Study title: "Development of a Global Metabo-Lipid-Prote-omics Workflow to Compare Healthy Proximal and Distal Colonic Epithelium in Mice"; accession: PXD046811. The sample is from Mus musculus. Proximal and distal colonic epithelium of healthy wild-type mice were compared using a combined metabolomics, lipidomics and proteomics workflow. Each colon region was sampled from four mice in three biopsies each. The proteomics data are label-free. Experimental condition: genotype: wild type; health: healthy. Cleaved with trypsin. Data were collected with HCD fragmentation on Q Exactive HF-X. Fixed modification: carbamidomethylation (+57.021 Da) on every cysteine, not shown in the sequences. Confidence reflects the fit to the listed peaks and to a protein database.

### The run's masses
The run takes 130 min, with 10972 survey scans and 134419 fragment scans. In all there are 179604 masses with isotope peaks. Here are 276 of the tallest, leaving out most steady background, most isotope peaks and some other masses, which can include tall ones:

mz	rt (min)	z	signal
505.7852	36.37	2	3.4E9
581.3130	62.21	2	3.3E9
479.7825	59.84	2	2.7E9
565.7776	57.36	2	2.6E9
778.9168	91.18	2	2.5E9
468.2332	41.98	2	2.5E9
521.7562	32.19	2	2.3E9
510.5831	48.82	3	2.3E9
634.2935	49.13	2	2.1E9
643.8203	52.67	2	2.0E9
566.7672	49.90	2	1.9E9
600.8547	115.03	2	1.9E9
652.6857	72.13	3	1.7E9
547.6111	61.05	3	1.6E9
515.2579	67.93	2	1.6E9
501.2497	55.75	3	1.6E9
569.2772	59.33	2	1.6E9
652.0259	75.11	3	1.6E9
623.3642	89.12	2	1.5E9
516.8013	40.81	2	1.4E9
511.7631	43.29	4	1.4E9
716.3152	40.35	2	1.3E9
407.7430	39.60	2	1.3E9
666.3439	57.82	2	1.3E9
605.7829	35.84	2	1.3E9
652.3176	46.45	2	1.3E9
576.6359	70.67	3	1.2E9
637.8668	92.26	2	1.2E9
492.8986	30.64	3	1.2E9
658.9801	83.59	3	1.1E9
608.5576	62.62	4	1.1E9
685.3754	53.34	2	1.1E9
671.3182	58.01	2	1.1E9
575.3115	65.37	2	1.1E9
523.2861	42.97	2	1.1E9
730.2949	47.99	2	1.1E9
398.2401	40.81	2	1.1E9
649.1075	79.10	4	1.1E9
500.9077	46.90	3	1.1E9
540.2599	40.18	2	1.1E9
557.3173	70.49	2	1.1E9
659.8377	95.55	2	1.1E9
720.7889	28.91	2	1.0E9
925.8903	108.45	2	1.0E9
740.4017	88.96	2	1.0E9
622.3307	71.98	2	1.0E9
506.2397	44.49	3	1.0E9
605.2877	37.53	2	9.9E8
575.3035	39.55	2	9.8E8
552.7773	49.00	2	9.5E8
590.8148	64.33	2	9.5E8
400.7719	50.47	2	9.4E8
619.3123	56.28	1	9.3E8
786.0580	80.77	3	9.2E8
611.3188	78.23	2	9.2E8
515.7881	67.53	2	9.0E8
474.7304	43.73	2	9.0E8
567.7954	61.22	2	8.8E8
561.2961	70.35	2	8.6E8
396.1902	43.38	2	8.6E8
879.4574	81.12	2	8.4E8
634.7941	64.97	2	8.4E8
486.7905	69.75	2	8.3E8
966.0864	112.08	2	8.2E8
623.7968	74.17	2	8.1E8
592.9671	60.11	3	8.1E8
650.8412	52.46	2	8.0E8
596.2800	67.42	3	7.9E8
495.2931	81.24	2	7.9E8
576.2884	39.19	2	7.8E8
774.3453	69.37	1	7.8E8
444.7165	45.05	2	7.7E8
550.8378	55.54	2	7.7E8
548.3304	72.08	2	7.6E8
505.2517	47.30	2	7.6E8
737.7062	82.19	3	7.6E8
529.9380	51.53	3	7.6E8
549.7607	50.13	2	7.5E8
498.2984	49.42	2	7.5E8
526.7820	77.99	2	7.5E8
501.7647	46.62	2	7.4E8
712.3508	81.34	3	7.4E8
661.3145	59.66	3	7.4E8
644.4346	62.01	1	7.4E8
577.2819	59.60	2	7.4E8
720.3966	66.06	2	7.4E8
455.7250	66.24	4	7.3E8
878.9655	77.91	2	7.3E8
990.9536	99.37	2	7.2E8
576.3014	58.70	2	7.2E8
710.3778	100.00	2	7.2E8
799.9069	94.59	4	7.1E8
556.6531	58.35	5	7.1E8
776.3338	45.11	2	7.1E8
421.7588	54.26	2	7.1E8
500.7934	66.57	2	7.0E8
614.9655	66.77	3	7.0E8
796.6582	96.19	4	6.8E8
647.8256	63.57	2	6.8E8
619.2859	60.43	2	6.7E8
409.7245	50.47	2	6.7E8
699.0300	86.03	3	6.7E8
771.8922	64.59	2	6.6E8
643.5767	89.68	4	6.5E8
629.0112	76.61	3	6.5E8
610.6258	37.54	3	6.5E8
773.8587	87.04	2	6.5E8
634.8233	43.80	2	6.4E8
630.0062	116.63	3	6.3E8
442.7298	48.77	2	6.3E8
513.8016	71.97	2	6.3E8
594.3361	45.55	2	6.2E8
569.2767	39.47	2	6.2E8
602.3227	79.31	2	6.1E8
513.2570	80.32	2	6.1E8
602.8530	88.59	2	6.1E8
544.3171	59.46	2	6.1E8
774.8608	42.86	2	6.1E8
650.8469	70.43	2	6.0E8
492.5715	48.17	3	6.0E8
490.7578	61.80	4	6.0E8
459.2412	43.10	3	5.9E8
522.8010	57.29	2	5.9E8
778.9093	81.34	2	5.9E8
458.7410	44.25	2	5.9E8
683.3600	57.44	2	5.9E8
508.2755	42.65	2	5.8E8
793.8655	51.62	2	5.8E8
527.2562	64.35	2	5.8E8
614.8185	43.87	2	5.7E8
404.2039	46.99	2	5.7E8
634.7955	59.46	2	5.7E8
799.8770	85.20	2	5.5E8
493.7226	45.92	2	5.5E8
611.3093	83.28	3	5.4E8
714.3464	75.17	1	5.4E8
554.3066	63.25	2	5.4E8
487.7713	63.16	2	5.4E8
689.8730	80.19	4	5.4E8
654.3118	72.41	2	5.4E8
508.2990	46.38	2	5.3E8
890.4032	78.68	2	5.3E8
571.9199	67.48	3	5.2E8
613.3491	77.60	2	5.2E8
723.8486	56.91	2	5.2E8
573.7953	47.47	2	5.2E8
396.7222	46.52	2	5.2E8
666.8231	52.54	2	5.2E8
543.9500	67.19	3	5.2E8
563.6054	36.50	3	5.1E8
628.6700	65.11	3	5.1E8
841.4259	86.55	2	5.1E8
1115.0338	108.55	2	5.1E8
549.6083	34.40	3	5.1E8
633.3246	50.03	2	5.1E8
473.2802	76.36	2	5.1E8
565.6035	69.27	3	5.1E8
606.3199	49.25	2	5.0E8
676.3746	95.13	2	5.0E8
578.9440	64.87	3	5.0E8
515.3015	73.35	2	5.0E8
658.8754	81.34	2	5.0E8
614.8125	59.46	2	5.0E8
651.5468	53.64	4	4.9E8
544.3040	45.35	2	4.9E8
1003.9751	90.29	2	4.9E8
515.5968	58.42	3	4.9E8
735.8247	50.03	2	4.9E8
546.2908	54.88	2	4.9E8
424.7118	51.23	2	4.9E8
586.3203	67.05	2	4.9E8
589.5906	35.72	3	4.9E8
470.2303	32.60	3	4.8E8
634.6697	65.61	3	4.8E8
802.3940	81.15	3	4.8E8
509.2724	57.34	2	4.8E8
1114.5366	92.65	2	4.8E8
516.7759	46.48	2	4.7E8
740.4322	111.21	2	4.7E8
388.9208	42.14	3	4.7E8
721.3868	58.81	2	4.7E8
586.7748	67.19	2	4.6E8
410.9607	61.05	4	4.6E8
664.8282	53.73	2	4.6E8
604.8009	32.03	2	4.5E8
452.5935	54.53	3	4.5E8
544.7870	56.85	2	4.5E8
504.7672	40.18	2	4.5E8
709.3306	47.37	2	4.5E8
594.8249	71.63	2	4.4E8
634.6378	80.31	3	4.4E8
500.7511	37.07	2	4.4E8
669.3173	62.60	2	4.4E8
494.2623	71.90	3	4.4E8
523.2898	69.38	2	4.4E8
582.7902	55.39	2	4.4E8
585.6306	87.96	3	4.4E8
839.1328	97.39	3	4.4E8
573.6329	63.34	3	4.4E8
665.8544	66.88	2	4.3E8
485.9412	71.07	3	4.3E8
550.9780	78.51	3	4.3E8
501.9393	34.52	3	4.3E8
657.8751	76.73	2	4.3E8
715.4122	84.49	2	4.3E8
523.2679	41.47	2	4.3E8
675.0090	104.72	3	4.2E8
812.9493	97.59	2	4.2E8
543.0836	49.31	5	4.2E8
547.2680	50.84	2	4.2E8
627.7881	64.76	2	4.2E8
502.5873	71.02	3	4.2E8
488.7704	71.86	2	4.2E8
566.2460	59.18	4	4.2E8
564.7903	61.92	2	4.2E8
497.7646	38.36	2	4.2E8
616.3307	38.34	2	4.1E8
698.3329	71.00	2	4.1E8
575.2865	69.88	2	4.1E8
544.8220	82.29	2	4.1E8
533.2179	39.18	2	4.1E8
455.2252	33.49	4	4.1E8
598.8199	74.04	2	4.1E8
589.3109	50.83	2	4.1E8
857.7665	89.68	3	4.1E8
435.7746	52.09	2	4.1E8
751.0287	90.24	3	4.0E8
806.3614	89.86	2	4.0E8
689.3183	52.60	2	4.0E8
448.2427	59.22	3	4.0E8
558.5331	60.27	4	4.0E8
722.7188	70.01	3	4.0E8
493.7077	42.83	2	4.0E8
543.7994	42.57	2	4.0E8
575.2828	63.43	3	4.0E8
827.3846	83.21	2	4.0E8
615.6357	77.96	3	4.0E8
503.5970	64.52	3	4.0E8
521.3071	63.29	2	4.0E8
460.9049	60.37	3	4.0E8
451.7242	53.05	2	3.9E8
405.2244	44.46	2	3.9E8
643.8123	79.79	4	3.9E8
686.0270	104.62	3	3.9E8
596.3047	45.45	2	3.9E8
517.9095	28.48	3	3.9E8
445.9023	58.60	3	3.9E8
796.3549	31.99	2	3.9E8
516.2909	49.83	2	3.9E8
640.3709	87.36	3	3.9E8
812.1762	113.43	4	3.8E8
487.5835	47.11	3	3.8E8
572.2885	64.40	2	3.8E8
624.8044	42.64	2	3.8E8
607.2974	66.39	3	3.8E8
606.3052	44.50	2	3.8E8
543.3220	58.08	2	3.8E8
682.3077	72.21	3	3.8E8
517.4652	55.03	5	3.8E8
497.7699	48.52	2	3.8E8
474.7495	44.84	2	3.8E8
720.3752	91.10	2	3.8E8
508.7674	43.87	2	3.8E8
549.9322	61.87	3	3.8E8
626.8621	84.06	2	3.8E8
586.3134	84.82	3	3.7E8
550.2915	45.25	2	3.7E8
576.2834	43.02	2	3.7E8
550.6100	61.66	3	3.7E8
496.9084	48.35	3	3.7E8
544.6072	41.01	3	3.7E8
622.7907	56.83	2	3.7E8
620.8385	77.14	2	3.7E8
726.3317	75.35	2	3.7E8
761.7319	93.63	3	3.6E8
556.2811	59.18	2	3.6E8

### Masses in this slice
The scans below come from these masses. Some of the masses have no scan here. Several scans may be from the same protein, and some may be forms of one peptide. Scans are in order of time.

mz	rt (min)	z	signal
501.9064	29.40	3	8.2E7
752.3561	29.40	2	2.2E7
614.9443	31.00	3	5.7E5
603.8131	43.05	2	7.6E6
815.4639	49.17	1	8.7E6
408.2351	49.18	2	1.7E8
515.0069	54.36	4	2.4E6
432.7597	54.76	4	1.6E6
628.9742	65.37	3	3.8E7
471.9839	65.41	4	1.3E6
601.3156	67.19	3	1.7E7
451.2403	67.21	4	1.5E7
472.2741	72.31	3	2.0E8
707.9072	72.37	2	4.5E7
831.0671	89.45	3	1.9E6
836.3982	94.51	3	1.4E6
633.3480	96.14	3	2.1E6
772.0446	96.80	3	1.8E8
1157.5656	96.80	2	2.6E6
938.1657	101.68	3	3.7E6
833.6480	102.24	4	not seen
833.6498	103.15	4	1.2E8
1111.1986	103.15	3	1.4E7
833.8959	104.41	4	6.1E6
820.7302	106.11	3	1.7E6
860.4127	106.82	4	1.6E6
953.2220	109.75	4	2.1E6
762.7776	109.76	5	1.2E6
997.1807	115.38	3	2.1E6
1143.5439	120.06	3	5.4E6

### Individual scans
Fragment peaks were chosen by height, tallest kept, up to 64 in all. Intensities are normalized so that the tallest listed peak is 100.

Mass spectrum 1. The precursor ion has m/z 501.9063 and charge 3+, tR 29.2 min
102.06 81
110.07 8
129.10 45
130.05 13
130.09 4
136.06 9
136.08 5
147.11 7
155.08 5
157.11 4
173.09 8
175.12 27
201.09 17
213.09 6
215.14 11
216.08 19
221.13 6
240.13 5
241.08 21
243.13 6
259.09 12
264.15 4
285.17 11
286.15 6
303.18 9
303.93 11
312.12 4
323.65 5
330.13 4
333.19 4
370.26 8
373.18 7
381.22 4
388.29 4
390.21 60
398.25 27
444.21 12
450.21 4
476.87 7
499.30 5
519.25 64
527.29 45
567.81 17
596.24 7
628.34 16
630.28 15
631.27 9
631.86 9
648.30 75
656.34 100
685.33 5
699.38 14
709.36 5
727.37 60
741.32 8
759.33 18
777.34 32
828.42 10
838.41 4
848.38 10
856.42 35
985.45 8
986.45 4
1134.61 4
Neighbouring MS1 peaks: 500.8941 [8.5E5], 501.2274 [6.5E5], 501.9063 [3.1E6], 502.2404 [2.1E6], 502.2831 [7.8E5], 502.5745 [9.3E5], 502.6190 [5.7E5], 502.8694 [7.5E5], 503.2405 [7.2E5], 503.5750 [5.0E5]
Match: RQLEEAEEESQR
Conf.: 99%
Other candidates: none close
Fragment matches:
- 102.06: Imm-E
- 157.11: y1-H2O
- 173.09: internal EA-CO
- 175.12: y1
- 201.09: internal EA
- 215.14: internal LE-CO
- 241.08: internal EE-H2O
- 243.13: internal LE
- 259.09: internal EE
- 264.15: b4++
- 285.17: b2
- 286.15: y2-NH3
- 303.18: y2
- 312.12: internal EEA-H2O
- 330.13: internal EEA
- 370.26: a3
- 373.18: y3-NH3
- 381.22: b3-NH3
- 390.21: y3
- 398.25: b3
- 499.30: a4
- 519.25: y4
- 527.29: b4
- 628.34: a5
- 630.28: y5-H2O
- 631.27: y5-NH3
- 648.30: y5
- 656.34: b5
- 699.38: a6
- 709.36: b6-H2O
- 727.37: b6
- 759.33: y6-H2O
- 777.34: y6
- 828.42: a7
- 838.41: b7-H2O
- 848.38: y7
- 856.42: b7
- 985.45: b8

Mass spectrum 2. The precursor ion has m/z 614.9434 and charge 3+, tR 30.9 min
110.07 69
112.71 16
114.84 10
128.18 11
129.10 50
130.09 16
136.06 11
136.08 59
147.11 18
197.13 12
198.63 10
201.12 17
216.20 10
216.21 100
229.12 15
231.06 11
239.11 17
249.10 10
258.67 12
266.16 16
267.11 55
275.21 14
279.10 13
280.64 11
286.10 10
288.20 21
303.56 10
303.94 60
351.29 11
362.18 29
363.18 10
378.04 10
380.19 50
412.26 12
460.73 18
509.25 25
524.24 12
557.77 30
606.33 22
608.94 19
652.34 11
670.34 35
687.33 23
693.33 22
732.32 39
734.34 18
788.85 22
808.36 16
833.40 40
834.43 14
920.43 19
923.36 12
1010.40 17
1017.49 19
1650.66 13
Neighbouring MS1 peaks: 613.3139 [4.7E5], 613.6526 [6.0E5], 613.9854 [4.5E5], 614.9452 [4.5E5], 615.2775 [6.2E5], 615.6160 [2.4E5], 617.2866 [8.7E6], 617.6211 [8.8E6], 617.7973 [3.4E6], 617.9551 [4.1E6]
Match: HELPTDDDSYEEHKK
Conf.: 99%
Other candidates: none close
Fragment matches:
- 110.07: Imm-H
- 129.10: y1-H2O
- 130.09: y1-NH3
- 136.08: Imm-Y
- 147.11: y1
- 239.11: a2
- 249.10: b2-H2O
- 266.16: internal HK
- 267.11: b2
- 275.21: y2
- 280.64: b5-H2O++
- 362.18: b3-H2O
- 380.19: b3
- 412.26: y3
- 460.73: y7++
- 524.24: internal EEHK
- 608.94: precursor-H2O+++
- 652.34: y5-H2O
- 670.34: y5
- 693.33: b6
- 732.32: y12++
- 788.85: y13++
- 808.36: b7
- 833.40: y6
- 920.43: y7
- 923.36: b8
- 1010.40: b9

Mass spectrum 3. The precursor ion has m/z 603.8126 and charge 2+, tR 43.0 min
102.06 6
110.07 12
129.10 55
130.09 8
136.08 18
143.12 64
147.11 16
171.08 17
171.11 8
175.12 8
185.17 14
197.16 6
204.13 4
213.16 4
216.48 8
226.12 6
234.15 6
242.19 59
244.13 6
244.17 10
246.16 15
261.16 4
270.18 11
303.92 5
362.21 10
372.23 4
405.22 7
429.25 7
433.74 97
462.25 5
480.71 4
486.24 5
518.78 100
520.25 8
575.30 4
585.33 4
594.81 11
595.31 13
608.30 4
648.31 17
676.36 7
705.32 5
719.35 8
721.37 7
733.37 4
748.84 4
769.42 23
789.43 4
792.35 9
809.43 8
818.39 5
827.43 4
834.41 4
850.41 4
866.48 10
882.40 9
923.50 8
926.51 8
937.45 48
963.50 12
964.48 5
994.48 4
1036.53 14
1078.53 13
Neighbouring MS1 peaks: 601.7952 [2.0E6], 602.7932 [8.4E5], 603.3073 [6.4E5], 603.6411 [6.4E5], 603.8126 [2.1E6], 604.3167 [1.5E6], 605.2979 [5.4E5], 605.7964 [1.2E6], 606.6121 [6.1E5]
Match: KDSSITGELEK
Conf.: 90%
Other candidates: none close
Fragment matches:
- 102.06: Imm-E
- 129.10: y1-H2O
- 130.09: y1-NH3
- 147.11: y1
- 226.12: b2-H2O
- 244.13: b2
- 575.30: y5
- 594.81: precursor-H2O++
- 595.31: precursor-NH3++
- 676.36: y6
- 789.43: y7
- 818.39: b8
- 963.50: y9
- 1078.53: y10

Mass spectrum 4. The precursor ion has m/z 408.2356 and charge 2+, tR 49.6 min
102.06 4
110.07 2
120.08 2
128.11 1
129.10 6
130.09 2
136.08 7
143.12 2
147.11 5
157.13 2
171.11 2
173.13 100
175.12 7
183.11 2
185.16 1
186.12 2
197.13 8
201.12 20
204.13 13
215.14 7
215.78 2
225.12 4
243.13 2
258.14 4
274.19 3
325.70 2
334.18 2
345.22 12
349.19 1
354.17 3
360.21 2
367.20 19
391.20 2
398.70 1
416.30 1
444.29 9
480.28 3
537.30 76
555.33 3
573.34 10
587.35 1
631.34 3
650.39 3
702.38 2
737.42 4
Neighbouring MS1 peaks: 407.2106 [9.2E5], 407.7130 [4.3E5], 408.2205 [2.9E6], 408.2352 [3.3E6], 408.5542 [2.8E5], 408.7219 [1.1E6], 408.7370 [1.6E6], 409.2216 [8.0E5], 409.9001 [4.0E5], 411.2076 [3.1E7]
Match: ELEVAVR
Conf.: 95%
Other candidates: LEEVLGR - 5%
Fragment matches, assuming the first:
- 102.06: a1
- 175.12: y1
- 215.14: a2
- 225.12: b2-H2O
- 243.13: b2
- 274.19: y2
- 345.22: y3
- 354.17: b3-H2O
- 444.29: y4
- 555.33: y5-H2O
- 573.34: y5

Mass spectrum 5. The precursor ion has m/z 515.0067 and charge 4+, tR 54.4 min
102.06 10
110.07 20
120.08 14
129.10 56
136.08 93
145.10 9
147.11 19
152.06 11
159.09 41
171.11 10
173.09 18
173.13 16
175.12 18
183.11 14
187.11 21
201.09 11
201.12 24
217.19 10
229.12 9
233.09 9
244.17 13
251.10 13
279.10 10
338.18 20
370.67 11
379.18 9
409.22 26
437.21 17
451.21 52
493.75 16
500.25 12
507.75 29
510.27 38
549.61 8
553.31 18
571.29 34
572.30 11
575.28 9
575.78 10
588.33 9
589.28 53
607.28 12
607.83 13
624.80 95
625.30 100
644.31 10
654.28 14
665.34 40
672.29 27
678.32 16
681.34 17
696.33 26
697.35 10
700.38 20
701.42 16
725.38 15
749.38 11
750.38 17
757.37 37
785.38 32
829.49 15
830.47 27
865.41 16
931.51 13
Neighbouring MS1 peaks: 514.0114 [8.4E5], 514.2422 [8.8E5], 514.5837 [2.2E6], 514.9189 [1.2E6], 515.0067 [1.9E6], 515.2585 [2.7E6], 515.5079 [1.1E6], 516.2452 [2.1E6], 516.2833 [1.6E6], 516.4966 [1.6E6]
Match: RHEM(+15.99)PPHIYAIADTAYR
Conf.: 99%
Other candidates: none close
Fragment matches:
- 102.06: Imm-E
- 110.07: Imm-H
- 136.08: Imm-Y
- 145.10: internal TA-CO
- 173.09: internal TA
- 175.12: y1
- 338.18: y2
- 409.22: y3
- 451.21: b7++
- 507.75: b8++
- 510.27: y4
- 589.28: b9++
- 607.28: y5-H2O
- 624.80: b10++
- 625.30: y5
- 678.32: y6-H2O
- 681.34: b11++
- 696.33: y6
Likely interfering peptide: VTELEAQLK [z=2] - y1 147.11, b2 201.12, y5 588.33, y6 701.42, y7 830.47, y8 931.51

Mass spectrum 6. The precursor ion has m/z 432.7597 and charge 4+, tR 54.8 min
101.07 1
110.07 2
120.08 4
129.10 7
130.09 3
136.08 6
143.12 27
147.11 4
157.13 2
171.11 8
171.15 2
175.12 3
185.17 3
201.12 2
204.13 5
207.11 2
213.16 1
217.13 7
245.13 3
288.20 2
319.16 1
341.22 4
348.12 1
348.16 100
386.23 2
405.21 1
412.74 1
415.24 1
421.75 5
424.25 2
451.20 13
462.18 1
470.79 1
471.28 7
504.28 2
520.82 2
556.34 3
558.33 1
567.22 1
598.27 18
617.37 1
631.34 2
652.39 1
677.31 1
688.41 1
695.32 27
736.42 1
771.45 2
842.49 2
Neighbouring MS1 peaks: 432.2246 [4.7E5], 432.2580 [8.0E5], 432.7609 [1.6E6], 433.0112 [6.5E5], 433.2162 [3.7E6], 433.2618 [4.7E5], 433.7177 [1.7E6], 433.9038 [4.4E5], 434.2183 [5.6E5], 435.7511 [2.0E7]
Match: VIQYLAVVASSHKGKK
Conf.: 99%
Other candidates: none close
Fragment matches:
- 101.07: Imm-Q
- 110.07: Imm-H
- 129.10: y1-H2O
- 130.09: y1-NH3
- 136.08: Imm-Y
- 147.11: y1
- 185.17: a2
- 213.16: b2
- 341.22: b3
- 386.23: y7++
- 412.74: y8-H2O++
- 421.75: y8++
- 471.28: y9++
- 504.28: b4
- 520.82: y10++
- 556.34: y11++
- 617.37: b5
- 688.41: b6
- 771.45: y7
- 842.49: y8
Likely interfering peptide: GLPFGCSK [z=2] - b2 171.11, b4 415.24, y4 451.20, y5 598.27, y6 695.32

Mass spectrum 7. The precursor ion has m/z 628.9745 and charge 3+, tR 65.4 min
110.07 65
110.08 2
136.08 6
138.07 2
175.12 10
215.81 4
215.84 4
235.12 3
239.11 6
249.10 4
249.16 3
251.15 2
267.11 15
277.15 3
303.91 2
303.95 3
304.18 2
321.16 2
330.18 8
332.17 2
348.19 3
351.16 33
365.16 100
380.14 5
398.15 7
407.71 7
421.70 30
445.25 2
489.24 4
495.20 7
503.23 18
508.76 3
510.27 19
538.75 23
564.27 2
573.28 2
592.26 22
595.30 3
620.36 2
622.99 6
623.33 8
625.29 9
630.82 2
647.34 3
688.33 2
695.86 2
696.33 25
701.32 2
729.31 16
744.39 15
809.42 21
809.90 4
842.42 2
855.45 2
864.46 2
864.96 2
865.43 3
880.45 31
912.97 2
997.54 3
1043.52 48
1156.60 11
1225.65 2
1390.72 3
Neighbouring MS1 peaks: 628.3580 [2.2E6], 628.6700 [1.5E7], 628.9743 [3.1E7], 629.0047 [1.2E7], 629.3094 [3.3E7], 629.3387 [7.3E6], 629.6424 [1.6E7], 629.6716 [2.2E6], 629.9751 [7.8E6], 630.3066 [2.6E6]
Compared with scan 5, the neutral mass is about 172.10 Da lighter. The peaks in common include scan 5's y1, y4, y5 and y6. Shifted by that mass, divided by the ion's charge: scan 5's b7++ to 365.16 (b6++ here), b8++ to 421.70 (b7++ here), b9++ to 503.23 (b8++ here), b10++ to 538.75 (b9++ here), b11++ to 595.30 (b10++ here).
Match: HEMPPHIYAIADTAYR
Conf.: 99%
Other candidates: none close
Fragment matches:
- 110.07: Imm-H
- 136.08: Imm-Y
- 175.12: y1
- 239.11: a2
- 249.10: b2-H2O
- 249.16: internal IY-CO
- 251.15: internal HI
- 267.11: b2
- 277.15: internal IY
- 321.16: y2-NH3
- 332.17: internal PPH
- 348.19: internal IYA
- 365.16: b6++
- 380.14: b3-H2O
- 398.15: b3
- 421.70: b7++
- 495.20: b4
- 503.23: b8++
- 510.27: y4
- 538.75: b9++
- 592.26: b5
- 595.30: b10++
- 625.29: y5
- 630.82: b11++
- 647.34: y11++
- 688.33: b12++
- 695.86: y12++
- 696.33: y6
- 701.32: a6
- 729.31: b6
- 744.39: y13++
- 809.42: y7
- 809.90: y14++
- 880.45: y8
- 1043.52: y9
- 1156.60: y10
- 1390.72: y12

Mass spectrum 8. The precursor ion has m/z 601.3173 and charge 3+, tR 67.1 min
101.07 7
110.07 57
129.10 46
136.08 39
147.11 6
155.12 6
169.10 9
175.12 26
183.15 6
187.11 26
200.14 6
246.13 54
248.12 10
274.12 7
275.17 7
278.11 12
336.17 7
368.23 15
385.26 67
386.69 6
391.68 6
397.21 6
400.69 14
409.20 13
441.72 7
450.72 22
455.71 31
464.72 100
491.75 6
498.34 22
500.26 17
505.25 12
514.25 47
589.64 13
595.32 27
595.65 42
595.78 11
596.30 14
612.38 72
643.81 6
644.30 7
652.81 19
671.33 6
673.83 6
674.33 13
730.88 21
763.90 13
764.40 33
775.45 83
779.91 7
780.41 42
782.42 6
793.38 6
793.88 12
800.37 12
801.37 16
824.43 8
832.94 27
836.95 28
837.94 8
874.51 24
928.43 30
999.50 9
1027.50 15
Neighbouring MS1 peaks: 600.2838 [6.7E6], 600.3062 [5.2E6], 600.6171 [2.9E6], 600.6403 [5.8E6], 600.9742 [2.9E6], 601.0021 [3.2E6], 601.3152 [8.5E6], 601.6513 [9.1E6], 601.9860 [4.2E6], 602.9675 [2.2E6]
Match: HTRFEEQVYNIPIR
Conf.: 99%
Other candidates: none close
Fragment matches:
- 101.07: Imm-Q
- 110.07: Imm-H
- 136.08: Imm-Y
- 175.12: y1
- 278.11: internal YN
- 336.17: b5++
- 368.23: y3-NH3
- 385.26: y3
- 391.68: b6-H2O++
- 400.69: b6++
- 455.71: b7-H2O++
- 464.72: b7++
- 498.34: y4
- 505.25: b8-H2O++
- 514.25: b8++
- 595.32: precursor-H2O+++
- 595.65: precursor-NH3+++
- 595.78: b9++
- 612.38: y5
- 643.81: b10-H2O++
- 644.30: b10-NH3++
- 652.81: b10++
- 671.33: b5
- 775.45: y6
- 782.42: y12++
- 800.37: b6
- 824.43: y13-NH3++
- 832.94: y13++
- 874.51: y7
- 928.43: b7
- 999.50: a8
- 1027.50: b8

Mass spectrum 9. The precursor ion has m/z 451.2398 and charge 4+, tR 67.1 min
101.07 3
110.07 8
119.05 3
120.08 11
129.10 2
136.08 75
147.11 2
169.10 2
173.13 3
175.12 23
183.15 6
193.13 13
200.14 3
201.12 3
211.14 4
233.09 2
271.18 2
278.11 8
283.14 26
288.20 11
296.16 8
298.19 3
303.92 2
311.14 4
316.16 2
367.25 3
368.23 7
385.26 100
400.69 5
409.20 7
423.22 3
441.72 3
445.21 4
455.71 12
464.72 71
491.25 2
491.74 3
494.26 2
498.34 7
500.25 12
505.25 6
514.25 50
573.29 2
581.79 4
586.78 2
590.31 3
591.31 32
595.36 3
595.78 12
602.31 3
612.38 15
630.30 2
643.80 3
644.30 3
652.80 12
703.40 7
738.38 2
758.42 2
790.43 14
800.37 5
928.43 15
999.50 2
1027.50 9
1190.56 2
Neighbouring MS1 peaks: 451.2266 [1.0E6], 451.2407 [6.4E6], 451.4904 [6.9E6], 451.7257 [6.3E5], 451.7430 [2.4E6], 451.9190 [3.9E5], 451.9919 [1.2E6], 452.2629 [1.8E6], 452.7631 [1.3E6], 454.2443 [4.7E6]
Same neutral mass as scan 8, in a different charge state and at about the same time. Shared peaks include scan 8's b8, b8++, b9++, b10++, y1, y3, y4 and y5.
Match: HTRFEEQVYNIPIR
Conf.: 99%
Other candidates: none close
Fragment matches:
- 101.07: Imm-Q
- 110.07: Imm-H
- 120.08: Imm-F
- 136.08: Imm-Y
- 175.12: y1
- 183.15: internal IP-CO
- 193.13: y3++
- 211.14: internal IP
- 271.18: y2-NH3
- 278.11: internal YN
- 288.20: y2
- 367.25: y3-H2O
- 368.23: y3-NH3
- 385.26: y3
- 400.69: b6++
- 455.71: b7-H2O++
- 464.72: b7++
- 498.34: y4
- 505.25: b8-H2O++
- 514.25: b8++
- 586.78: b9-H2O++
- 595.36: y5-NH3
- 595.78: b9++
- 612.38: y5
- 643.80: b10-H2O++
- 644.30: b10-H2O++ isotope
- 652.80: b10++
- 758.42: y6-NH3
- 800.37: b6
- 928.43: b7
- 999.50: a8
- 1027.50: b8
- 1190.56: b9
Likely interfering peptide: YFPAFEK [z=2] - y1 147.11, b2 311.14, y3 423.22, y4 494.26, y5 591.31, y6 738.38

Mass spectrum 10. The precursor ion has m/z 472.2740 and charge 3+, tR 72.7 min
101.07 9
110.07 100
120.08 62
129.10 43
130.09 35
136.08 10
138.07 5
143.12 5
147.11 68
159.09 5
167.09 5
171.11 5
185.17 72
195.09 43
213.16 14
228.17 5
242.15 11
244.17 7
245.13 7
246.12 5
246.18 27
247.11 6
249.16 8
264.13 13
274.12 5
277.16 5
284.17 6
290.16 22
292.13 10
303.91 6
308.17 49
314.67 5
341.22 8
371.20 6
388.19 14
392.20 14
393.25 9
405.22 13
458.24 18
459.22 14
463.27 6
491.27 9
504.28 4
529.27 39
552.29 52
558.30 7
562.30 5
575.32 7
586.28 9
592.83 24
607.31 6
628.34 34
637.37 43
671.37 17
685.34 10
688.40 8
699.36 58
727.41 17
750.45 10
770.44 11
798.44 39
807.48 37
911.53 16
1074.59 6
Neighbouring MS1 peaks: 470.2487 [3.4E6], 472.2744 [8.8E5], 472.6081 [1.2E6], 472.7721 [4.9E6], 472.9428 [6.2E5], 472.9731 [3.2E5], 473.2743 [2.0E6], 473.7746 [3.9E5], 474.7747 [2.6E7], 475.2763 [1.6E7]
Against scan 6, this peptide measures about 313.21 Da lighter. The peaks in common include that scan's b2, b3, b4, b6 and y1. Shifted by that mass, divided by the ion's charge: scan 6's y7 to 458.24 (y4 here), y8 to 529.27 (y5 here), y9++ to 314.67 (y6++ here).
Match: VIQYLAVVASSHK
Conf.: 99%
Other candidates: none close
Fragment matches:
- 101.07: Imm-Q
- 110.07: Imm-H
- 129.10: y1-H2O
- 130.09: y1-NH3
- 136.08: Imm-Y
- 143.12: internal AV-CO
- 147.11: y1
- 171.11: internal AV
- 185.17: a2
- 213.16: b2
- 242.15: internal IQ
- 249.16: internal YL-CO
- 264.13: internal QY-CO
- 277.16: internal YL
- 284.17: y2
- 292.13: internal QY
- 314.67: y6++
- 341.22: b3
- 371.20: y3
- 458.24: y4
- 504.28: b4
- 529.27: y5
- 592.83: y11-H2O++
- 628.34: y6
- 688.40: b6
- 727.41: y7
- 770.44: b7-NH3
- 798.44: y8
- 911.53: y9
- 1074.59: y10
Likely interfering peptide: HGIPFFVK [z=2] - b2 195.09, y2 246.18, b3 308.17, y3 393.25, b5 552.29, y5 637.37, b6 699.36, y6 750.45, y7 807.48

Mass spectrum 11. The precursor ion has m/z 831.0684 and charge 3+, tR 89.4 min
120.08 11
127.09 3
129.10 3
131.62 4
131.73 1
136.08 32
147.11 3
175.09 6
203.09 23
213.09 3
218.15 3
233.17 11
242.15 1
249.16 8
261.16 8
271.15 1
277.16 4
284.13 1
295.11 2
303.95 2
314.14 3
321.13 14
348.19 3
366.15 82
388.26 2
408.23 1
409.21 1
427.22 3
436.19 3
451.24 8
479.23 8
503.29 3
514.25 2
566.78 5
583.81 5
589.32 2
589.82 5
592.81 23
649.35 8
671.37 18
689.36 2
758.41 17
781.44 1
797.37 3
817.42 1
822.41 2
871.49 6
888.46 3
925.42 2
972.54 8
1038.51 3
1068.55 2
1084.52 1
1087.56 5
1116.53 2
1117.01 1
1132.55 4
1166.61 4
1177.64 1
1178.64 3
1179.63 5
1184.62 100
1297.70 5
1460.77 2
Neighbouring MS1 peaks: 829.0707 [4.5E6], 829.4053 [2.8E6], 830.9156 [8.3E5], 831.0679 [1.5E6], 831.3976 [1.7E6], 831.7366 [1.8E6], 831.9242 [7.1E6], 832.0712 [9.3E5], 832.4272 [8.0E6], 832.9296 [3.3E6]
Match: FLFVDKNFM(+15.99)NSPM(+15.99)AQADWVAK
Conf.: 90%
Other candidates: none close
Fragment matches:
- 120.08: Imm-F
- 129.10: y1-H2O
- 147.11: y1
- 218.15: y2
- 233.17: a2
- 261.16: b2
- 408.23: b3
- 566.78: y10++
- 689.36: y6
- 817.42: y7
- 888.46: y8
- 1068.55: y10-CH4SO
- 1132.55: y10
Likely interfering peptide: AMYLPDTLSPADQLK [z=2] - b2 203.09, b3 366.15, y3 388.26, b4 479.23, y6 671.37, y7 758.41, y8 871.49, y9 972.54, y10 1087.56, y11 1184.62, y12 1297.70, y13 1460.77

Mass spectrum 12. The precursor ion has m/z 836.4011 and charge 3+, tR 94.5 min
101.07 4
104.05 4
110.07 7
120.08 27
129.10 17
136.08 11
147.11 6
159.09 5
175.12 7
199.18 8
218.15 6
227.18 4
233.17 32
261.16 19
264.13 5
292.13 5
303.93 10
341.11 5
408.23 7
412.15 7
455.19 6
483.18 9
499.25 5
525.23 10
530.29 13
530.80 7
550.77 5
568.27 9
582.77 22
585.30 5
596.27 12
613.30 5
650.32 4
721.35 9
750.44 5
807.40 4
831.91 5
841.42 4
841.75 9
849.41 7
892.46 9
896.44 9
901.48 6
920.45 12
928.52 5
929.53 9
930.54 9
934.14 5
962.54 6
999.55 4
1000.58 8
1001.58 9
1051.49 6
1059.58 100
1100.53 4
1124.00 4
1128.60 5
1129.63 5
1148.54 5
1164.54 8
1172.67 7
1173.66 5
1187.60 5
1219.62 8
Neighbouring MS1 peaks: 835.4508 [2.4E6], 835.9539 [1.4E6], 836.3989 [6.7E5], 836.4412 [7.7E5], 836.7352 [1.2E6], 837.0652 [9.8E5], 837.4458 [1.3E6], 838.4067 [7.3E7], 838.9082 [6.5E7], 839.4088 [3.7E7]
Match: FLFVDKNFMNSP(+15.99)MAQADW(+31.99)VAK
Conf.: 20%
Other candidates: FLFVDKNFMNSPM(+15.99)AQADW(+31.99)VAK - 10%
Fragment matches, assuming the first:
- 101.07: Imm-Q
- 104.05: Imm-M
- 120.08: Imm-F
- 129.10: y1-H2O
- 147.11: y1
- 159.09: Imm-W
- 218.15: y2
- 233.17: a2
- 261.16: b2
- 408.23: b3
- 582.77: y10++
- 650.32: y5
- 721.35: y6
- 849.41: y7
- 920.45: y8
- 1051.49: y9
- 1164.54: y10

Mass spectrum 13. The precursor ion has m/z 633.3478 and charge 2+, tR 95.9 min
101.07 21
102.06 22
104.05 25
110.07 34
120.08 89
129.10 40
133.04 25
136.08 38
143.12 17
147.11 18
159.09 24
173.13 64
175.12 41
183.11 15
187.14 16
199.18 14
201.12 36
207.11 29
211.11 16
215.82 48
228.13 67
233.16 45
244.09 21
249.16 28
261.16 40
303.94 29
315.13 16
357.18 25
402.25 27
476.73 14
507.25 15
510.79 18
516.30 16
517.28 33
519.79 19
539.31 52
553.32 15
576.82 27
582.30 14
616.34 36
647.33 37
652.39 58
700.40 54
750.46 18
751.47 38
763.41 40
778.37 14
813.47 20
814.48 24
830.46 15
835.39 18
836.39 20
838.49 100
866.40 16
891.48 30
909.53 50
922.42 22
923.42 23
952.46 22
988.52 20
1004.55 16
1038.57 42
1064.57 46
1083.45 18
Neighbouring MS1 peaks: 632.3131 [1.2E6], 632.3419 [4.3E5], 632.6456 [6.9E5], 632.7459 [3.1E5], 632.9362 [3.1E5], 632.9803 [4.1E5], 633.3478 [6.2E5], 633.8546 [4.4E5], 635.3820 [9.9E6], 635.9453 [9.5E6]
Match: LNEASVLHNLR
Conf.: 90%
Other candidates: none close
Fragment matches:
- 102.06: Imm-E
- 110.07: Imm-H
- 175.12: y1
- 211.11: b2-NH3
- 228.13: b2
- 315.13: internal NEA
- 357.18: b3
- 402.25: y3
- 510.79: y9-H2O++
- 519.79: y9++
- 539.31: y4
- 576.82: y10++
- 652.39: y5
- 751.47: y6
- 838.49: y7
- 909.53: y8
- 1038.57: y9

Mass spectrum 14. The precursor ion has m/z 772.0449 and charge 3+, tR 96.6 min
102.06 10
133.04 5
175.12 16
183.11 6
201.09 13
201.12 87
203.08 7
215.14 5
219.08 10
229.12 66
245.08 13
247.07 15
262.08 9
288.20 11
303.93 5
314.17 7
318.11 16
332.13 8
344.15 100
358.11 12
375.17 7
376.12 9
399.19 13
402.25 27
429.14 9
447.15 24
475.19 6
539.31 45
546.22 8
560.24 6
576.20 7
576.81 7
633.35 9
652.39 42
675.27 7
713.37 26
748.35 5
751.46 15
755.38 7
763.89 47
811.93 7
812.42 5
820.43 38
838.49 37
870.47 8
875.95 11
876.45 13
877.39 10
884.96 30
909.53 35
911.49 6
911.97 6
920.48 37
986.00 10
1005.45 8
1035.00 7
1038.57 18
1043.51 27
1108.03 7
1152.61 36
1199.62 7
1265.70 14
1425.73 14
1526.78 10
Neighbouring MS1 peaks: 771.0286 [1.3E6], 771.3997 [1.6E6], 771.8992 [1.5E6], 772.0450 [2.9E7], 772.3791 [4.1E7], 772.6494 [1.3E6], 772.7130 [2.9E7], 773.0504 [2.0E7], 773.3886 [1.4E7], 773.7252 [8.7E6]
Relative to scan 13, the neutral mass is about 1048.43 Da heavier. Shared peaks include that scan's y3, y4, y5, y6, y7, y8, y9 and y10++.
Match: VEDMAELTCLNEASVLHNLR
Conf.: 99%
Other candidates: none close
Fragment matches:
- 102.06: Imm-E
- 133.04: Imm-C(cam)
- 175.12: y1
- 201.12: a2
- 203.08: internal MA
- 215.14: internal LT
- 219.08: internal DM-CO
- 229.12: b2
- 245.08: internal ED
- 247.07: internal DM
- 262.08: internal TC
- 288.20: y2
- 314.17: internal AEL
- 318.11: internal DMA
- 332.13: internal MAE
- 344.15: b3
- 358.11: internal EDM-H2O
- 375.17: internal LTC
- 376.12: internal EDM
- 402.25: y3
- 475.19: b4
- 539.31: y4
- 546.22: b5
- 576.81: y10++
- 633.35: y11++
- 652.39: y5
- 675.27: b6
- 713.37: y12++
- 751.46: y6
- 755.38: y13-NH3++
- 763.89: y13++
- 811.93: y14-NH3++
- 820.43: y14++
- 838.49: y7
- 875.95: y15-H2O++
- 876.45: y15-NH3++
- 884.96: y15++
- 909.53: y8
- 911.97: y16-NH3++
- 920.48: y16++
- 986.00: y17++
- 1005.45: b18-NH3++
- 1035.00: y18-NH3++
- 1038.57: y9
- 1043.51: y18++
- 1108.03: y19++
- 1152.61: y10
- 1265.70: y11
- 1425.73: y12
- 1526.78: y13

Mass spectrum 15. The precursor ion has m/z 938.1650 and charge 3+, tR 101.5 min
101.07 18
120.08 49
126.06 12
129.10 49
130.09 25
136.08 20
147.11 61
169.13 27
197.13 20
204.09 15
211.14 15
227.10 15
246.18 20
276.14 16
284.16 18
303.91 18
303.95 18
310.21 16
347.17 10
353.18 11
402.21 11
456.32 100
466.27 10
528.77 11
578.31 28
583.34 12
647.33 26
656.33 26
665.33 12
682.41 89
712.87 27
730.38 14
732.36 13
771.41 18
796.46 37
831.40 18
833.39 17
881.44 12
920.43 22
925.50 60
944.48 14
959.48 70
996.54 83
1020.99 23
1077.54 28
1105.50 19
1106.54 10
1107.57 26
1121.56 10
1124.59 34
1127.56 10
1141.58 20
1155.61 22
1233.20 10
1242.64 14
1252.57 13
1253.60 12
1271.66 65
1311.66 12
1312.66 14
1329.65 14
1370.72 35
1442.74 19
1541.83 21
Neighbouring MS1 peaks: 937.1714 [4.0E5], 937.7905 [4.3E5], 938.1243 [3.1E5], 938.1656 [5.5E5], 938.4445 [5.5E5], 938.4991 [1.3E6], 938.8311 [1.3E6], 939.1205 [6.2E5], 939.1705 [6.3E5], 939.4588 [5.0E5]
Match: KPLDFETQPVSSIVFQAENPEPLVK
Conf.: 99%
Other candidates: none close
Fragment matches:
- 101.07: Imm-Q
- 120.08: Imm-F
- 129.10: y1-H2O
- 130.09: y1-NH3
- 147.11: y1
- 169.13: internal PV-CO
- 197.13: internal PV
- 211.14: internal PL
- 227.10: internal PE
- 246.18: y2
- 276.14: internal FQ
- 284.16: internal PVS
- 310.21: internal PLV
- 347.17: internal FQA
- 456.32: y4
- 528.77: b9++
- 578.31: b10++
- 583.34: internal PVSSIV
- 656.33: b12-H2O++
- 665.33: b12++
- 682.41: y6
- 712.87: b13-H2O++
- 730.38: b6
- 771.41: b14++
- 796.46: y7
- 925.50: y8
- 944.48: b17++
- 959.48: b8
- 996.54: y9
- 1107.57: y10-NH3
- 1124.59: y10
- 1155.61: b10
- 1242.64: b11
- 1271.66: y11
- 1311.66: b12-H2O
- 1312.66: b12-NH3
- 1329.65: b12
- 1370.72: y12
- 1442.74: b13
- 1541.83: b14

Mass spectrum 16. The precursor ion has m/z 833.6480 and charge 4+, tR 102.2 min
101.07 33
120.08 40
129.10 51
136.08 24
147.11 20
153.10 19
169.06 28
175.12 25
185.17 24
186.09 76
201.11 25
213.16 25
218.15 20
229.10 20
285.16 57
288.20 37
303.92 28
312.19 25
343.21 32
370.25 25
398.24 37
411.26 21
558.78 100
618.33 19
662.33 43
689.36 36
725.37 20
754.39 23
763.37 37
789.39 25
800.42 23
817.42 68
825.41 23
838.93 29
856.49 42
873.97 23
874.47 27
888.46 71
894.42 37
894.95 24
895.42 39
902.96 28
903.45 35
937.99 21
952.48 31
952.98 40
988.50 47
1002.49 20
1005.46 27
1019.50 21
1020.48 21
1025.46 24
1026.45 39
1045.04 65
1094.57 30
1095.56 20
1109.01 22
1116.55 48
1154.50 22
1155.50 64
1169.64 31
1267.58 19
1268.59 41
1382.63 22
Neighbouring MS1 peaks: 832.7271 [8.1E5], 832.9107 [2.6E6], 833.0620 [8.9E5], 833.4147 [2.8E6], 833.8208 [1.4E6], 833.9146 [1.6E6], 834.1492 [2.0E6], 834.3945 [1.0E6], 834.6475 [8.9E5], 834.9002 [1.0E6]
Relative to scan 11, this peptide measures about 840.38 Da heavier. Shared peaks include scan 11's y1, y2, y6, y7 and y8.
Match: GQLSDDEKFLFVDKNFMNSPMAQADWVAK
Conf.: 90%
Other candidates: none close
Fragment matches:
- 101.07: Imm-Q
- 120.08: Imm-F
- 129.10: y1-H2O
- 147.11: y1
- 169.06: b2-NH3
- 186.09: b2
- 218.15: y2
- 558.78: y10++
- 618.33: y5
- 689.36: y6
- 817.42: y7
- 888.46: y8
- 1019.50: y9
- 1116.55: y10
Likely interfering peptide: LGNLLEMMYQEPAR [z=2] - y1 175.12, b3 285.16, b4 398.24, y6 763.37, y8 1025.46, y9 1154.50, y10 1267.58

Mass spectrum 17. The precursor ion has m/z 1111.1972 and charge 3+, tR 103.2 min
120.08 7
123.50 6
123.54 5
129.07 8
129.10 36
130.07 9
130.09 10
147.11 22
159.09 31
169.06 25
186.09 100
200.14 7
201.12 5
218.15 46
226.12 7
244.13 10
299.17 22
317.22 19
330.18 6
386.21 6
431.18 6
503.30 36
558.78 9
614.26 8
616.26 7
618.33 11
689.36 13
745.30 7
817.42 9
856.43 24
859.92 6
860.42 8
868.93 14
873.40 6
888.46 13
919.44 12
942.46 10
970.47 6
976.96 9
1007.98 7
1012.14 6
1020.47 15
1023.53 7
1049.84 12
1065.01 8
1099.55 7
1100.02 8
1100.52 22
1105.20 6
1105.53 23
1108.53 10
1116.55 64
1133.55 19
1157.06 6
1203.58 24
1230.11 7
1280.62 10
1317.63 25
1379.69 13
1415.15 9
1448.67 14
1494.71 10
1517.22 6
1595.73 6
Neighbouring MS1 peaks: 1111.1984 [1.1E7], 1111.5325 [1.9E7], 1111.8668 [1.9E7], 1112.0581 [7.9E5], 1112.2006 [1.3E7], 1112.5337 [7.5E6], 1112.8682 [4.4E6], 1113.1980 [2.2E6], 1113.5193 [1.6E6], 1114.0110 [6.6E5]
The same neutral mass as scan 16, at another charge. The peaks in common include that scan's y1, y2, y5, y6, y7, y8, y10 and y10++.
Match: GQLSDDEKFLFVDKNFMNSPMAQADWVAK
Conf.: 99%
Other candidates: none close
Fragment matches:
- 120.08: Imm-F
- 129.10: y1-H2O
- 130.09: y1-NH3
- 147.11: y1
- 159.09: Imm-W
- 169.06: b2-NH3
- 186.09: b2
- 200.14: y2-H2O
- 201.12: y2-NH3
- 218.15: y2
- 244.13: internal DK
- 299.17: b3
- 317.22: y3
- 386.21: b4
- 431.18: internal LSDD
- 503.30: y4
- 558.78: y10++
- 614.26: internal PMAQAD
- 616.26: b6
- 618.33: y5
- 689.36: y6
- 745.30: b7
- 817.42: y7
- 859.92: b15-H2O++
- 860.42: b15-NH3++
- 868.93: b15++
- 873.40: b8
- 888.46: y8
- 919.44: y16++
- 942.46: b16++
- 976.96: y17++
- 1007.98: b17++
- 1020.47: b9
- 1065.01: b18++
- 1100.02: y19++
- 1105.20: precursor-H2O+++
- 1105.53: precursor-NH3+++
- 1108.53: b19++
- 1116.55: y10
- 1133.55: b10
- 1203.58: y11
- 1230.11: y21++
- 1280.62: b11
- 1317.63: y12
- 1379.69: b12
- 1415.15: b25++
- 1448.67: y13
- 1494.71: b13
- 1517.22: y26++
- 1595.73: y14

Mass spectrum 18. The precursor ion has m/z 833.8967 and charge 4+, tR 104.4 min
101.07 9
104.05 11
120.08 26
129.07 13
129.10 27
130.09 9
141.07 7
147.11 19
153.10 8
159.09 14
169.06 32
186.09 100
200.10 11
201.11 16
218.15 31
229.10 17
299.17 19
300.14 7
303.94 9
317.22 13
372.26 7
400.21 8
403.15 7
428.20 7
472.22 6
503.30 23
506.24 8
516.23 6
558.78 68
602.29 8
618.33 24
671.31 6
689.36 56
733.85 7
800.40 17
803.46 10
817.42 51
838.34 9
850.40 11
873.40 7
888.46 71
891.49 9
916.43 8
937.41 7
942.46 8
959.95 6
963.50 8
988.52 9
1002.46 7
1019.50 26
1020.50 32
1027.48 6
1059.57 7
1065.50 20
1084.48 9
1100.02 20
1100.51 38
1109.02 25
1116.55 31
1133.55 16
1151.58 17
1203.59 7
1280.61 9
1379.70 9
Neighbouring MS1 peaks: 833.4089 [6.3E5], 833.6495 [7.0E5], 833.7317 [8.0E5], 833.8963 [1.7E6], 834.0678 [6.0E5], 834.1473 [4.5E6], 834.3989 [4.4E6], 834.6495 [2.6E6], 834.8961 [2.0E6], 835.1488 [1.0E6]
Compared with scan 17, the neutral mass is about 0.99 Da heavier. The peaks in common include scan 17's y4, y5, y6, y7, y8, y10, y10++ and y11. Moved by the same mass, divided by the ion's charge: scan 17's b18++ to 1065.50, b19++ to 1109.02, y19++ to 1100.51.
Match: GQLSDDEKFLFVDKNFMN(+0.98)SPMAQADWVAK
Conf.: 85%
Other candidates: GQLSDDEKFLFVDKN(+0.98)FMNSPMAQADWVAK - 10%
Fragment matches, assuming the first:
- 101.07: Imm-Q
- 104.05: Imm-M
- 120.08: Imm-F
- 129.10: y1-H2O
- 130.09: y1-NH3
- 147.11: y1
- 159.09: Imm-W
- 169.06: b2-NH3
- 186.09: b2
- 200.10: internal AQ
- 201.11: internal PM-CO
- 218.15: y2
- 229.10: internal PM
- 299.17: b3
- 317.22: y3
- 400.21: y7-H2O++
- 428.20: b8-H2O++
- 472.22: internal ADWV
- 503.30: y4
- 558.78: y10++
- 602.29: y11++
- 618.33: y5
- 689.36: y6
- 800.40: y7-NH3
- 817.42: y7
- 873.40: b8
- 888.46: y8
- 942.46: b16++
- 1002.46: b9-H2O
- 1019.50: y9
- 1020.50: y9 isotope
- 1065.50: b18++
- 1100.02: b19-H2O++
- 1100.51: y19++
- 1109.02: b19++
- 1116.55: y10
- 1133.55: b10
- 1203.59: y11
- 1280.61: b11
- 1379.70: b12

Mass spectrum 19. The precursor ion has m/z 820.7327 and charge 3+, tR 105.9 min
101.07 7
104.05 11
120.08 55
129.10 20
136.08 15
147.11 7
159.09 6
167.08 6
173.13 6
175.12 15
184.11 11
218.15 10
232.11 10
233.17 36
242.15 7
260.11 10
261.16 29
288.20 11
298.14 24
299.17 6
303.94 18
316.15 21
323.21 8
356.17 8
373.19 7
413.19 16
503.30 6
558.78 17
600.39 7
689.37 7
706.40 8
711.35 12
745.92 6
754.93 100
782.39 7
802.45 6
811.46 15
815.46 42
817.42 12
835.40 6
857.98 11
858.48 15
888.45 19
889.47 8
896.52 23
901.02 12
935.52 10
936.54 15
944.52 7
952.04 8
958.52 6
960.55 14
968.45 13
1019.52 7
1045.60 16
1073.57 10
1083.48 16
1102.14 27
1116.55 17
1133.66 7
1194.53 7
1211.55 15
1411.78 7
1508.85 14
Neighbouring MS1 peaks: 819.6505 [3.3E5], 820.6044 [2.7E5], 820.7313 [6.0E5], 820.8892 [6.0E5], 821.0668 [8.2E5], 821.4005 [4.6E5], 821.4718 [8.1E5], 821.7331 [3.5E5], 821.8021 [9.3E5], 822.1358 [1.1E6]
Match: FLFVDKNFMN(+0.98)SPMAQADWVAK
Conf.: 40%
Other candidates: FLFVDKN(+0.98)FMNSPMAQADWVAK - 25%; FLFVDKNFMNSPMAQADWVAK with an M+1 precursor - 20%
Fragment matches, assuming the first:
- 101.07: Imm-Q
- 104.05: Imm-M
- 120.08: Imm-F
- 129.10: y1-H2O
- 147.11: y1
- 159.09: Imm-W
- 218.15: y2
- 233.17: a2
- 261.16: b2
- 503.30: y4
- 558.78: y10++
- 689.37: y6
- 817.42: y7
- 888.45: y8
- 968.45: y17-H2O++
- 1116.55: y10

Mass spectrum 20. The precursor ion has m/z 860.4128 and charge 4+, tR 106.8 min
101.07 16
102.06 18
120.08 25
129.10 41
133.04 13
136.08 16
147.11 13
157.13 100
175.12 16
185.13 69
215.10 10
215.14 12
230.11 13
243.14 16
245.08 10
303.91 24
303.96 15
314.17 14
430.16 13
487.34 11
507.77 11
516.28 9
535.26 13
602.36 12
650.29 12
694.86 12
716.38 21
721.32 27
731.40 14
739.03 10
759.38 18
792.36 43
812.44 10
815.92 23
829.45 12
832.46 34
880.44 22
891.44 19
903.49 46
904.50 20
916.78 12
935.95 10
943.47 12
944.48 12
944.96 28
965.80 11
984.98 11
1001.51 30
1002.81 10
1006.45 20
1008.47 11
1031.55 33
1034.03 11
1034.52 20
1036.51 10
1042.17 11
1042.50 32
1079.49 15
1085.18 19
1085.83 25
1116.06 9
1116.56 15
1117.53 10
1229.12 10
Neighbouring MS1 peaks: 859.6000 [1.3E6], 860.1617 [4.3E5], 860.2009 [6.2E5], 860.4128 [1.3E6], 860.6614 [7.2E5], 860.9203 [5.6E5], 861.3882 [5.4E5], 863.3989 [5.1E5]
Match: ALETQM(+15.99)EEMKTQLEELEDELQATEDAKLR with an M+1 precursor
Conf.: 80%
Other candidates: ALETQ(+0.98)M(+15.99)EEMKTQLEELEDELQATEDAKLR - 5%
Fragment matches, assuming the first:
- 101.07: Imm-Q
- 102.06: Imm-E
- 157.13: a2
- 175.12: y1
- 185.13: b2
- 215.14: internal LE-CO
- 230.11: internal TQ
- 243.14: internal LE
- 245.08: internal ED
- 314.17: b3
- 487.34: y4
- 507.77: y9-NH3++
- 516.28: y9++
- 602.36: y5
- 694.86: y12++
- 731.40: y6
- 759.38: y13++
- 815.92: y14++
- 832.46: y7
- 880.44: y15++
- 903.49: y8
- 916.78: y23+++
- 935.95: y16-H2O++
- 944.96: y16++
- 965.80: y24+++
- 1001.51: y17++
- 1008.47: y25+++
- 1031.55: y9
- 1042.17: y26+++
- 1042.50: y26+++ isotope
- 1085.18: y27+++
- 1116.06: y19++
- 1116.56: y19++ isotope

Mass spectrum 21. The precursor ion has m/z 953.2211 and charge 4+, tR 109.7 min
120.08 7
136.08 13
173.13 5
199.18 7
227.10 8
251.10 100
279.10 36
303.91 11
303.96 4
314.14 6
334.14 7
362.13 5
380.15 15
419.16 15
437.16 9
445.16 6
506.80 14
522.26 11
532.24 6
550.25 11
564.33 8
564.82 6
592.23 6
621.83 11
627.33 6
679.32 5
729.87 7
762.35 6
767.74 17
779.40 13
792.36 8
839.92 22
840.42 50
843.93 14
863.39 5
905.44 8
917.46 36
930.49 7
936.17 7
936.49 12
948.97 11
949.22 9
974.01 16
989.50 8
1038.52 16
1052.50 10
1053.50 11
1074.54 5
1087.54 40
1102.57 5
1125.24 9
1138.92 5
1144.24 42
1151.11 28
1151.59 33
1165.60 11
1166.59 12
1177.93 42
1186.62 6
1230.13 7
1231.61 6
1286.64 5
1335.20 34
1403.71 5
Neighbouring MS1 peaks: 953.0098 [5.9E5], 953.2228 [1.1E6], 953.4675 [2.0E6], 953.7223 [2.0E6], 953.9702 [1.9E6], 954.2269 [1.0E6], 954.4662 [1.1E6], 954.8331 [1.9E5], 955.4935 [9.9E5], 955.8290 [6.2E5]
Match: DYTGLFFCHPLSAPGSLIFEVTDDDQQSLRRPK
Conf.: 99%
Other candidates: none close
Fragment matches:
- 120.08: Imm-F
- 136.08: Imm-Y
- 251.10: a2
- 279.10: b2
- 362.13: b3-H2O
- 380.15: b3
- 419.16: b4-H2O
- 437.16: b4
- 445.16: internal FCH
- 506.80: y8++
- 522.26: a5
- 532.24: b5-H2O
- 550.25: b5
- 564.33: y9++
- 592.23: internal FFCH
- 621.83: y10++
- 729.87: y12++
- 767.74: y20+++
- 779.40: y13++
- 843.93: y14++
- 917.46: y15++
- 948.97: precursor-NH3++++
- 949.22: precursor-NH3++++ isotope
- 974.01: y16++
- 989.50: y26+++
- 1038.52: y27+++
- 1053.50: b19-H2O++
- 1087.54: y28+++
- 1102.57: y19++
- 1125.24: y29+++
- 1144.24: y30+++
- 1151.11: y20++
- 1177.93: y31+++
- 1186.62: y21++
- 1230.13: y22++
- 1335.20: y24++
- 1403.71: y25++

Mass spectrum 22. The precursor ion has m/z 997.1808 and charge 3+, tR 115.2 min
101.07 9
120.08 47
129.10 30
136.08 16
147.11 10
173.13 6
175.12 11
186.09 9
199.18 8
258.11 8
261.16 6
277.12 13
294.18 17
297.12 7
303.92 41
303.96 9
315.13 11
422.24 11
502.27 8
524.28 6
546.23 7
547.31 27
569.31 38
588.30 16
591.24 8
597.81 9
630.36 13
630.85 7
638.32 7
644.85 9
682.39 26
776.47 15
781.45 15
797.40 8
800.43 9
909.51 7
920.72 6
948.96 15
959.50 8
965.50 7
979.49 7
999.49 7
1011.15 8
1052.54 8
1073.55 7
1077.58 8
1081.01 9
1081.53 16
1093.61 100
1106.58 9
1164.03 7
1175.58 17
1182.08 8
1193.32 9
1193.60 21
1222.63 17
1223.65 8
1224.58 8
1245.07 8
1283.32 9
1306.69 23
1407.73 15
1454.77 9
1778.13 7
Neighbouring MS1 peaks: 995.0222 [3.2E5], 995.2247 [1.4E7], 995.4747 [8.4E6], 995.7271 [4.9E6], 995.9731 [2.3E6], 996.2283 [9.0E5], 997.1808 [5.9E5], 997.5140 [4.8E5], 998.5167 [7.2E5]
Match: FSGPLKPMTFSIFEGQEPSQVIFQFK
Conf.: 99%
Other candidates: none close
Fragment matches:
- 101.07: Imm-Q
- 120.08: Imm-F
- 129.10: y1-H2O
- 147.11: y1
- 186.09: internal GQ
- 258.11: internal QE
- 261.16: internal IF
- 277.12: internal FE
- 294.18: y2
- 297.12: internal EGQ-H2O
- 315.13: internal EGQ
- 422.24: y3
- 502.27: b5
- 547.31: y9++
- 569.31: y4
- 588.30: b11-H2O++
- 630.36: b6
- 644.85: b12-H2O++
- 682.39: y5
- 781.45: y6
- 909.51: y7
- 948.96: b17++
- 959.50: b9
- 1093.61: y9
- 1106.58: b10
- 1175.58: b11-H2O
- 1193.60: b11
- 1222.63: y10
- 1306.69: b12
- 1407.73: y12

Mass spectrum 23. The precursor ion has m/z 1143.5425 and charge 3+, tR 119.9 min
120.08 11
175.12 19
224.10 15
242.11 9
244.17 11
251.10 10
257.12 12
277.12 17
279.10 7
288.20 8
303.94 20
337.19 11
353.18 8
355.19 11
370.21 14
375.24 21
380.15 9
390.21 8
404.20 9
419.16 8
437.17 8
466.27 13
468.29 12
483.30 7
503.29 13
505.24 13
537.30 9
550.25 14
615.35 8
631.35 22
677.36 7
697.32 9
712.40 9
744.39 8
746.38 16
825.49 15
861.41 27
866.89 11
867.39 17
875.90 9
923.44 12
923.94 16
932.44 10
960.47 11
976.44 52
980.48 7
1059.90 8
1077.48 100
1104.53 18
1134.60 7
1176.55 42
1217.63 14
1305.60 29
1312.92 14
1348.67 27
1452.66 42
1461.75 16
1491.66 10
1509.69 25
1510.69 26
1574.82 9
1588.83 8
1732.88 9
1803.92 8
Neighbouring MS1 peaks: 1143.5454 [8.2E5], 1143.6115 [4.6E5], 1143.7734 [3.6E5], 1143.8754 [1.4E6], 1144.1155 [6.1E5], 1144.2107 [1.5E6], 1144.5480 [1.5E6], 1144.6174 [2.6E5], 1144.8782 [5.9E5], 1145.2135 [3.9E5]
Compared with scan 21, the neutral mass is about 381.25 Da lighter. Recurring here: scan 21's b2, b3, b4 and b5. Moved by the same mass, divided by the ion's charge: that scan's y20++ to 960.47 (y17++ here).
Match: DYTGLFFCHPLSAPGSLIFEVTDDDQQSLR
Conf.: 99%
Other candidates: none close
Fragment matches:
- 120.08: Imm-F
- 175.12: y1
- 224.10: internal PGS-H2O
- 242.11: internal PGS
- 251.10: a2
- 257.12: internal QQ
- 277.12: internal FE
- 279.10: b2
- 288.20: y2
- 375.24: y3
- 380.15: b3
- 390.21: internal IFE
- 419.16: b4-H2O
- 437.17: b4
- 466.27: internal PLSAP
- 468.29: internal PGSLI
- 503.29: y4
- 550.25: b5
- 615.35: internal PGSLIF
- 631.35: y5
- 697.32: b6
- 746.38: y6
- 861.41: y7
- 866.89: b16-H2O++
- 867.39: b16-H2O++ isotope
- 875.90: b16++
- 923.44: b17-H2O++
- 923.94: b17-H2O++ isotope
- 932.44: b17++
- 960.47: y17++
- 976.44: y8
- 1077.48: y9
- 1176.55: y10
- 1305.60: y11
- 1452.66: y12
- 1491.66: b13-H2O
- 1509.69: b13
- 1510.69: b13 isotope

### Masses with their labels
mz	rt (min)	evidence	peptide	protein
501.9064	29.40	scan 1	RQLEEAEEESQR	a variant or close relative of Myh11
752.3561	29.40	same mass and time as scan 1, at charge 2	RQLEEAEEESQR	a variant or close relative of Myh11
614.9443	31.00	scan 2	HELPTDDDSYEEHKK	Rnf181
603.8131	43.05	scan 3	KDSSITGELEK	Myh11
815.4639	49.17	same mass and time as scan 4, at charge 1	ELEVAVR	Fuca2
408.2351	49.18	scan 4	ELEVAVR	Fuca2
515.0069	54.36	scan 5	RHEM(+15.99)PPHIYAIADTAYR	Myh11
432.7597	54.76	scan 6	VIQYLAVVASSHKGKK	Myh11
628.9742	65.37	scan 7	HEMPPHIYAIADTAYR	Myh11
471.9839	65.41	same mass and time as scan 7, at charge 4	HEMPPHIYAIADTAYR	Myh11
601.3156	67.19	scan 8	HTRFEEQVYNIPIR	Cdh17
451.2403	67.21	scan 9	HTRFEEQVYNIPIR	Cdh17
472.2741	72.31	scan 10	VIQYLAVVASSHK	Myh11
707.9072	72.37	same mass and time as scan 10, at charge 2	VIQYLAVVASSHK	Myh11
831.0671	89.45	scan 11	FLFVDKNFM(+15.99)NSPM(+15.99)AQADWVAK	Myh11
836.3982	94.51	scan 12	FLFVDKNFMNSP(+15.99)MAQADW(+31.99)VAK (only a guess)	Myh11, if the peptide is right
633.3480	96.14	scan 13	LNEASVLHNLR	Myh11 (or a close relative)
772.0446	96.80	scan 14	VEDMAELTCLNEASVLHNLR	Myh11
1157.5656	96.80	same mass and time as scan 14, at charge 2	VEDMAELTCLNEASVLHNLR	Myh11
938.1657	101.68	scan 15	KPLDFETQPVSSIVFQAENPEPLVK	Cdh17
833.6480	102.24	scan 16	GQLSDDEKFLFVDKNFMNSPMAQADWVAK	Myh11
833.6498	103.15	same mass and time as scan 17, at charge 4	GQLSDDEKFLFVDKNFMNSPMAQADWVAK	Myh11
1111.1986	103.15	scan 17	GQLSDDEKFLFVDKNFMNSPMAQADWVAK	Myh11
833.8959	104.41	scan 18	GQLSDDEKFLFVDKNFMN(+0.98)SPMAQADWVAK (site uncertain)	Myh11
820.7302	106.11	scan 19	FLFVDKNFMN(+0.98)SPMAQADWVAK (modification uncertain)	Myh11
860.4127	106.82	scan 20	ALETQM(+15.99)EEMKTQLEELEDELQATEDAKLR with an M+1 precursor (modification uncertain)	a variant or close relative of Myh11
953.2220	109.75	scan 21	DYTGLFFCHPLSAPGSLIFEVTDDDQQSLRRPK	Cdh17
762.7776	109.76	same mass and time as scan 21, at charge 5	DYTGLFFCHPLSAPGSLIFEVTDDDQQSLRRPK	Cdh17
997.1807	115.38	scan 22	FSGPLKPMTFSIFEGQEPSQVIFQFK	Cdh17
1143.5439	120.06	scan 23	DYTGLFFCHPLSAPGSLIFEVTDDDQQSLR	Cdh17

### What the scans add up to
- Scans 1, 3, 5, 6, 7, 10, 11, 13, 14, 16, 17, 18, 19 and 20: 11 peptides of Myosin-11 (Myh11, O08638) or of its close relatives. Scan 12 may belong here too.
- Scans 8, 9, 15, 21, 22 and 23: 5 peptides of Cadherin-17 (Cdh17, Q9R100). These scans cover residues 26-51, 516-540, 669-701 and 731-744 of its 827 residues.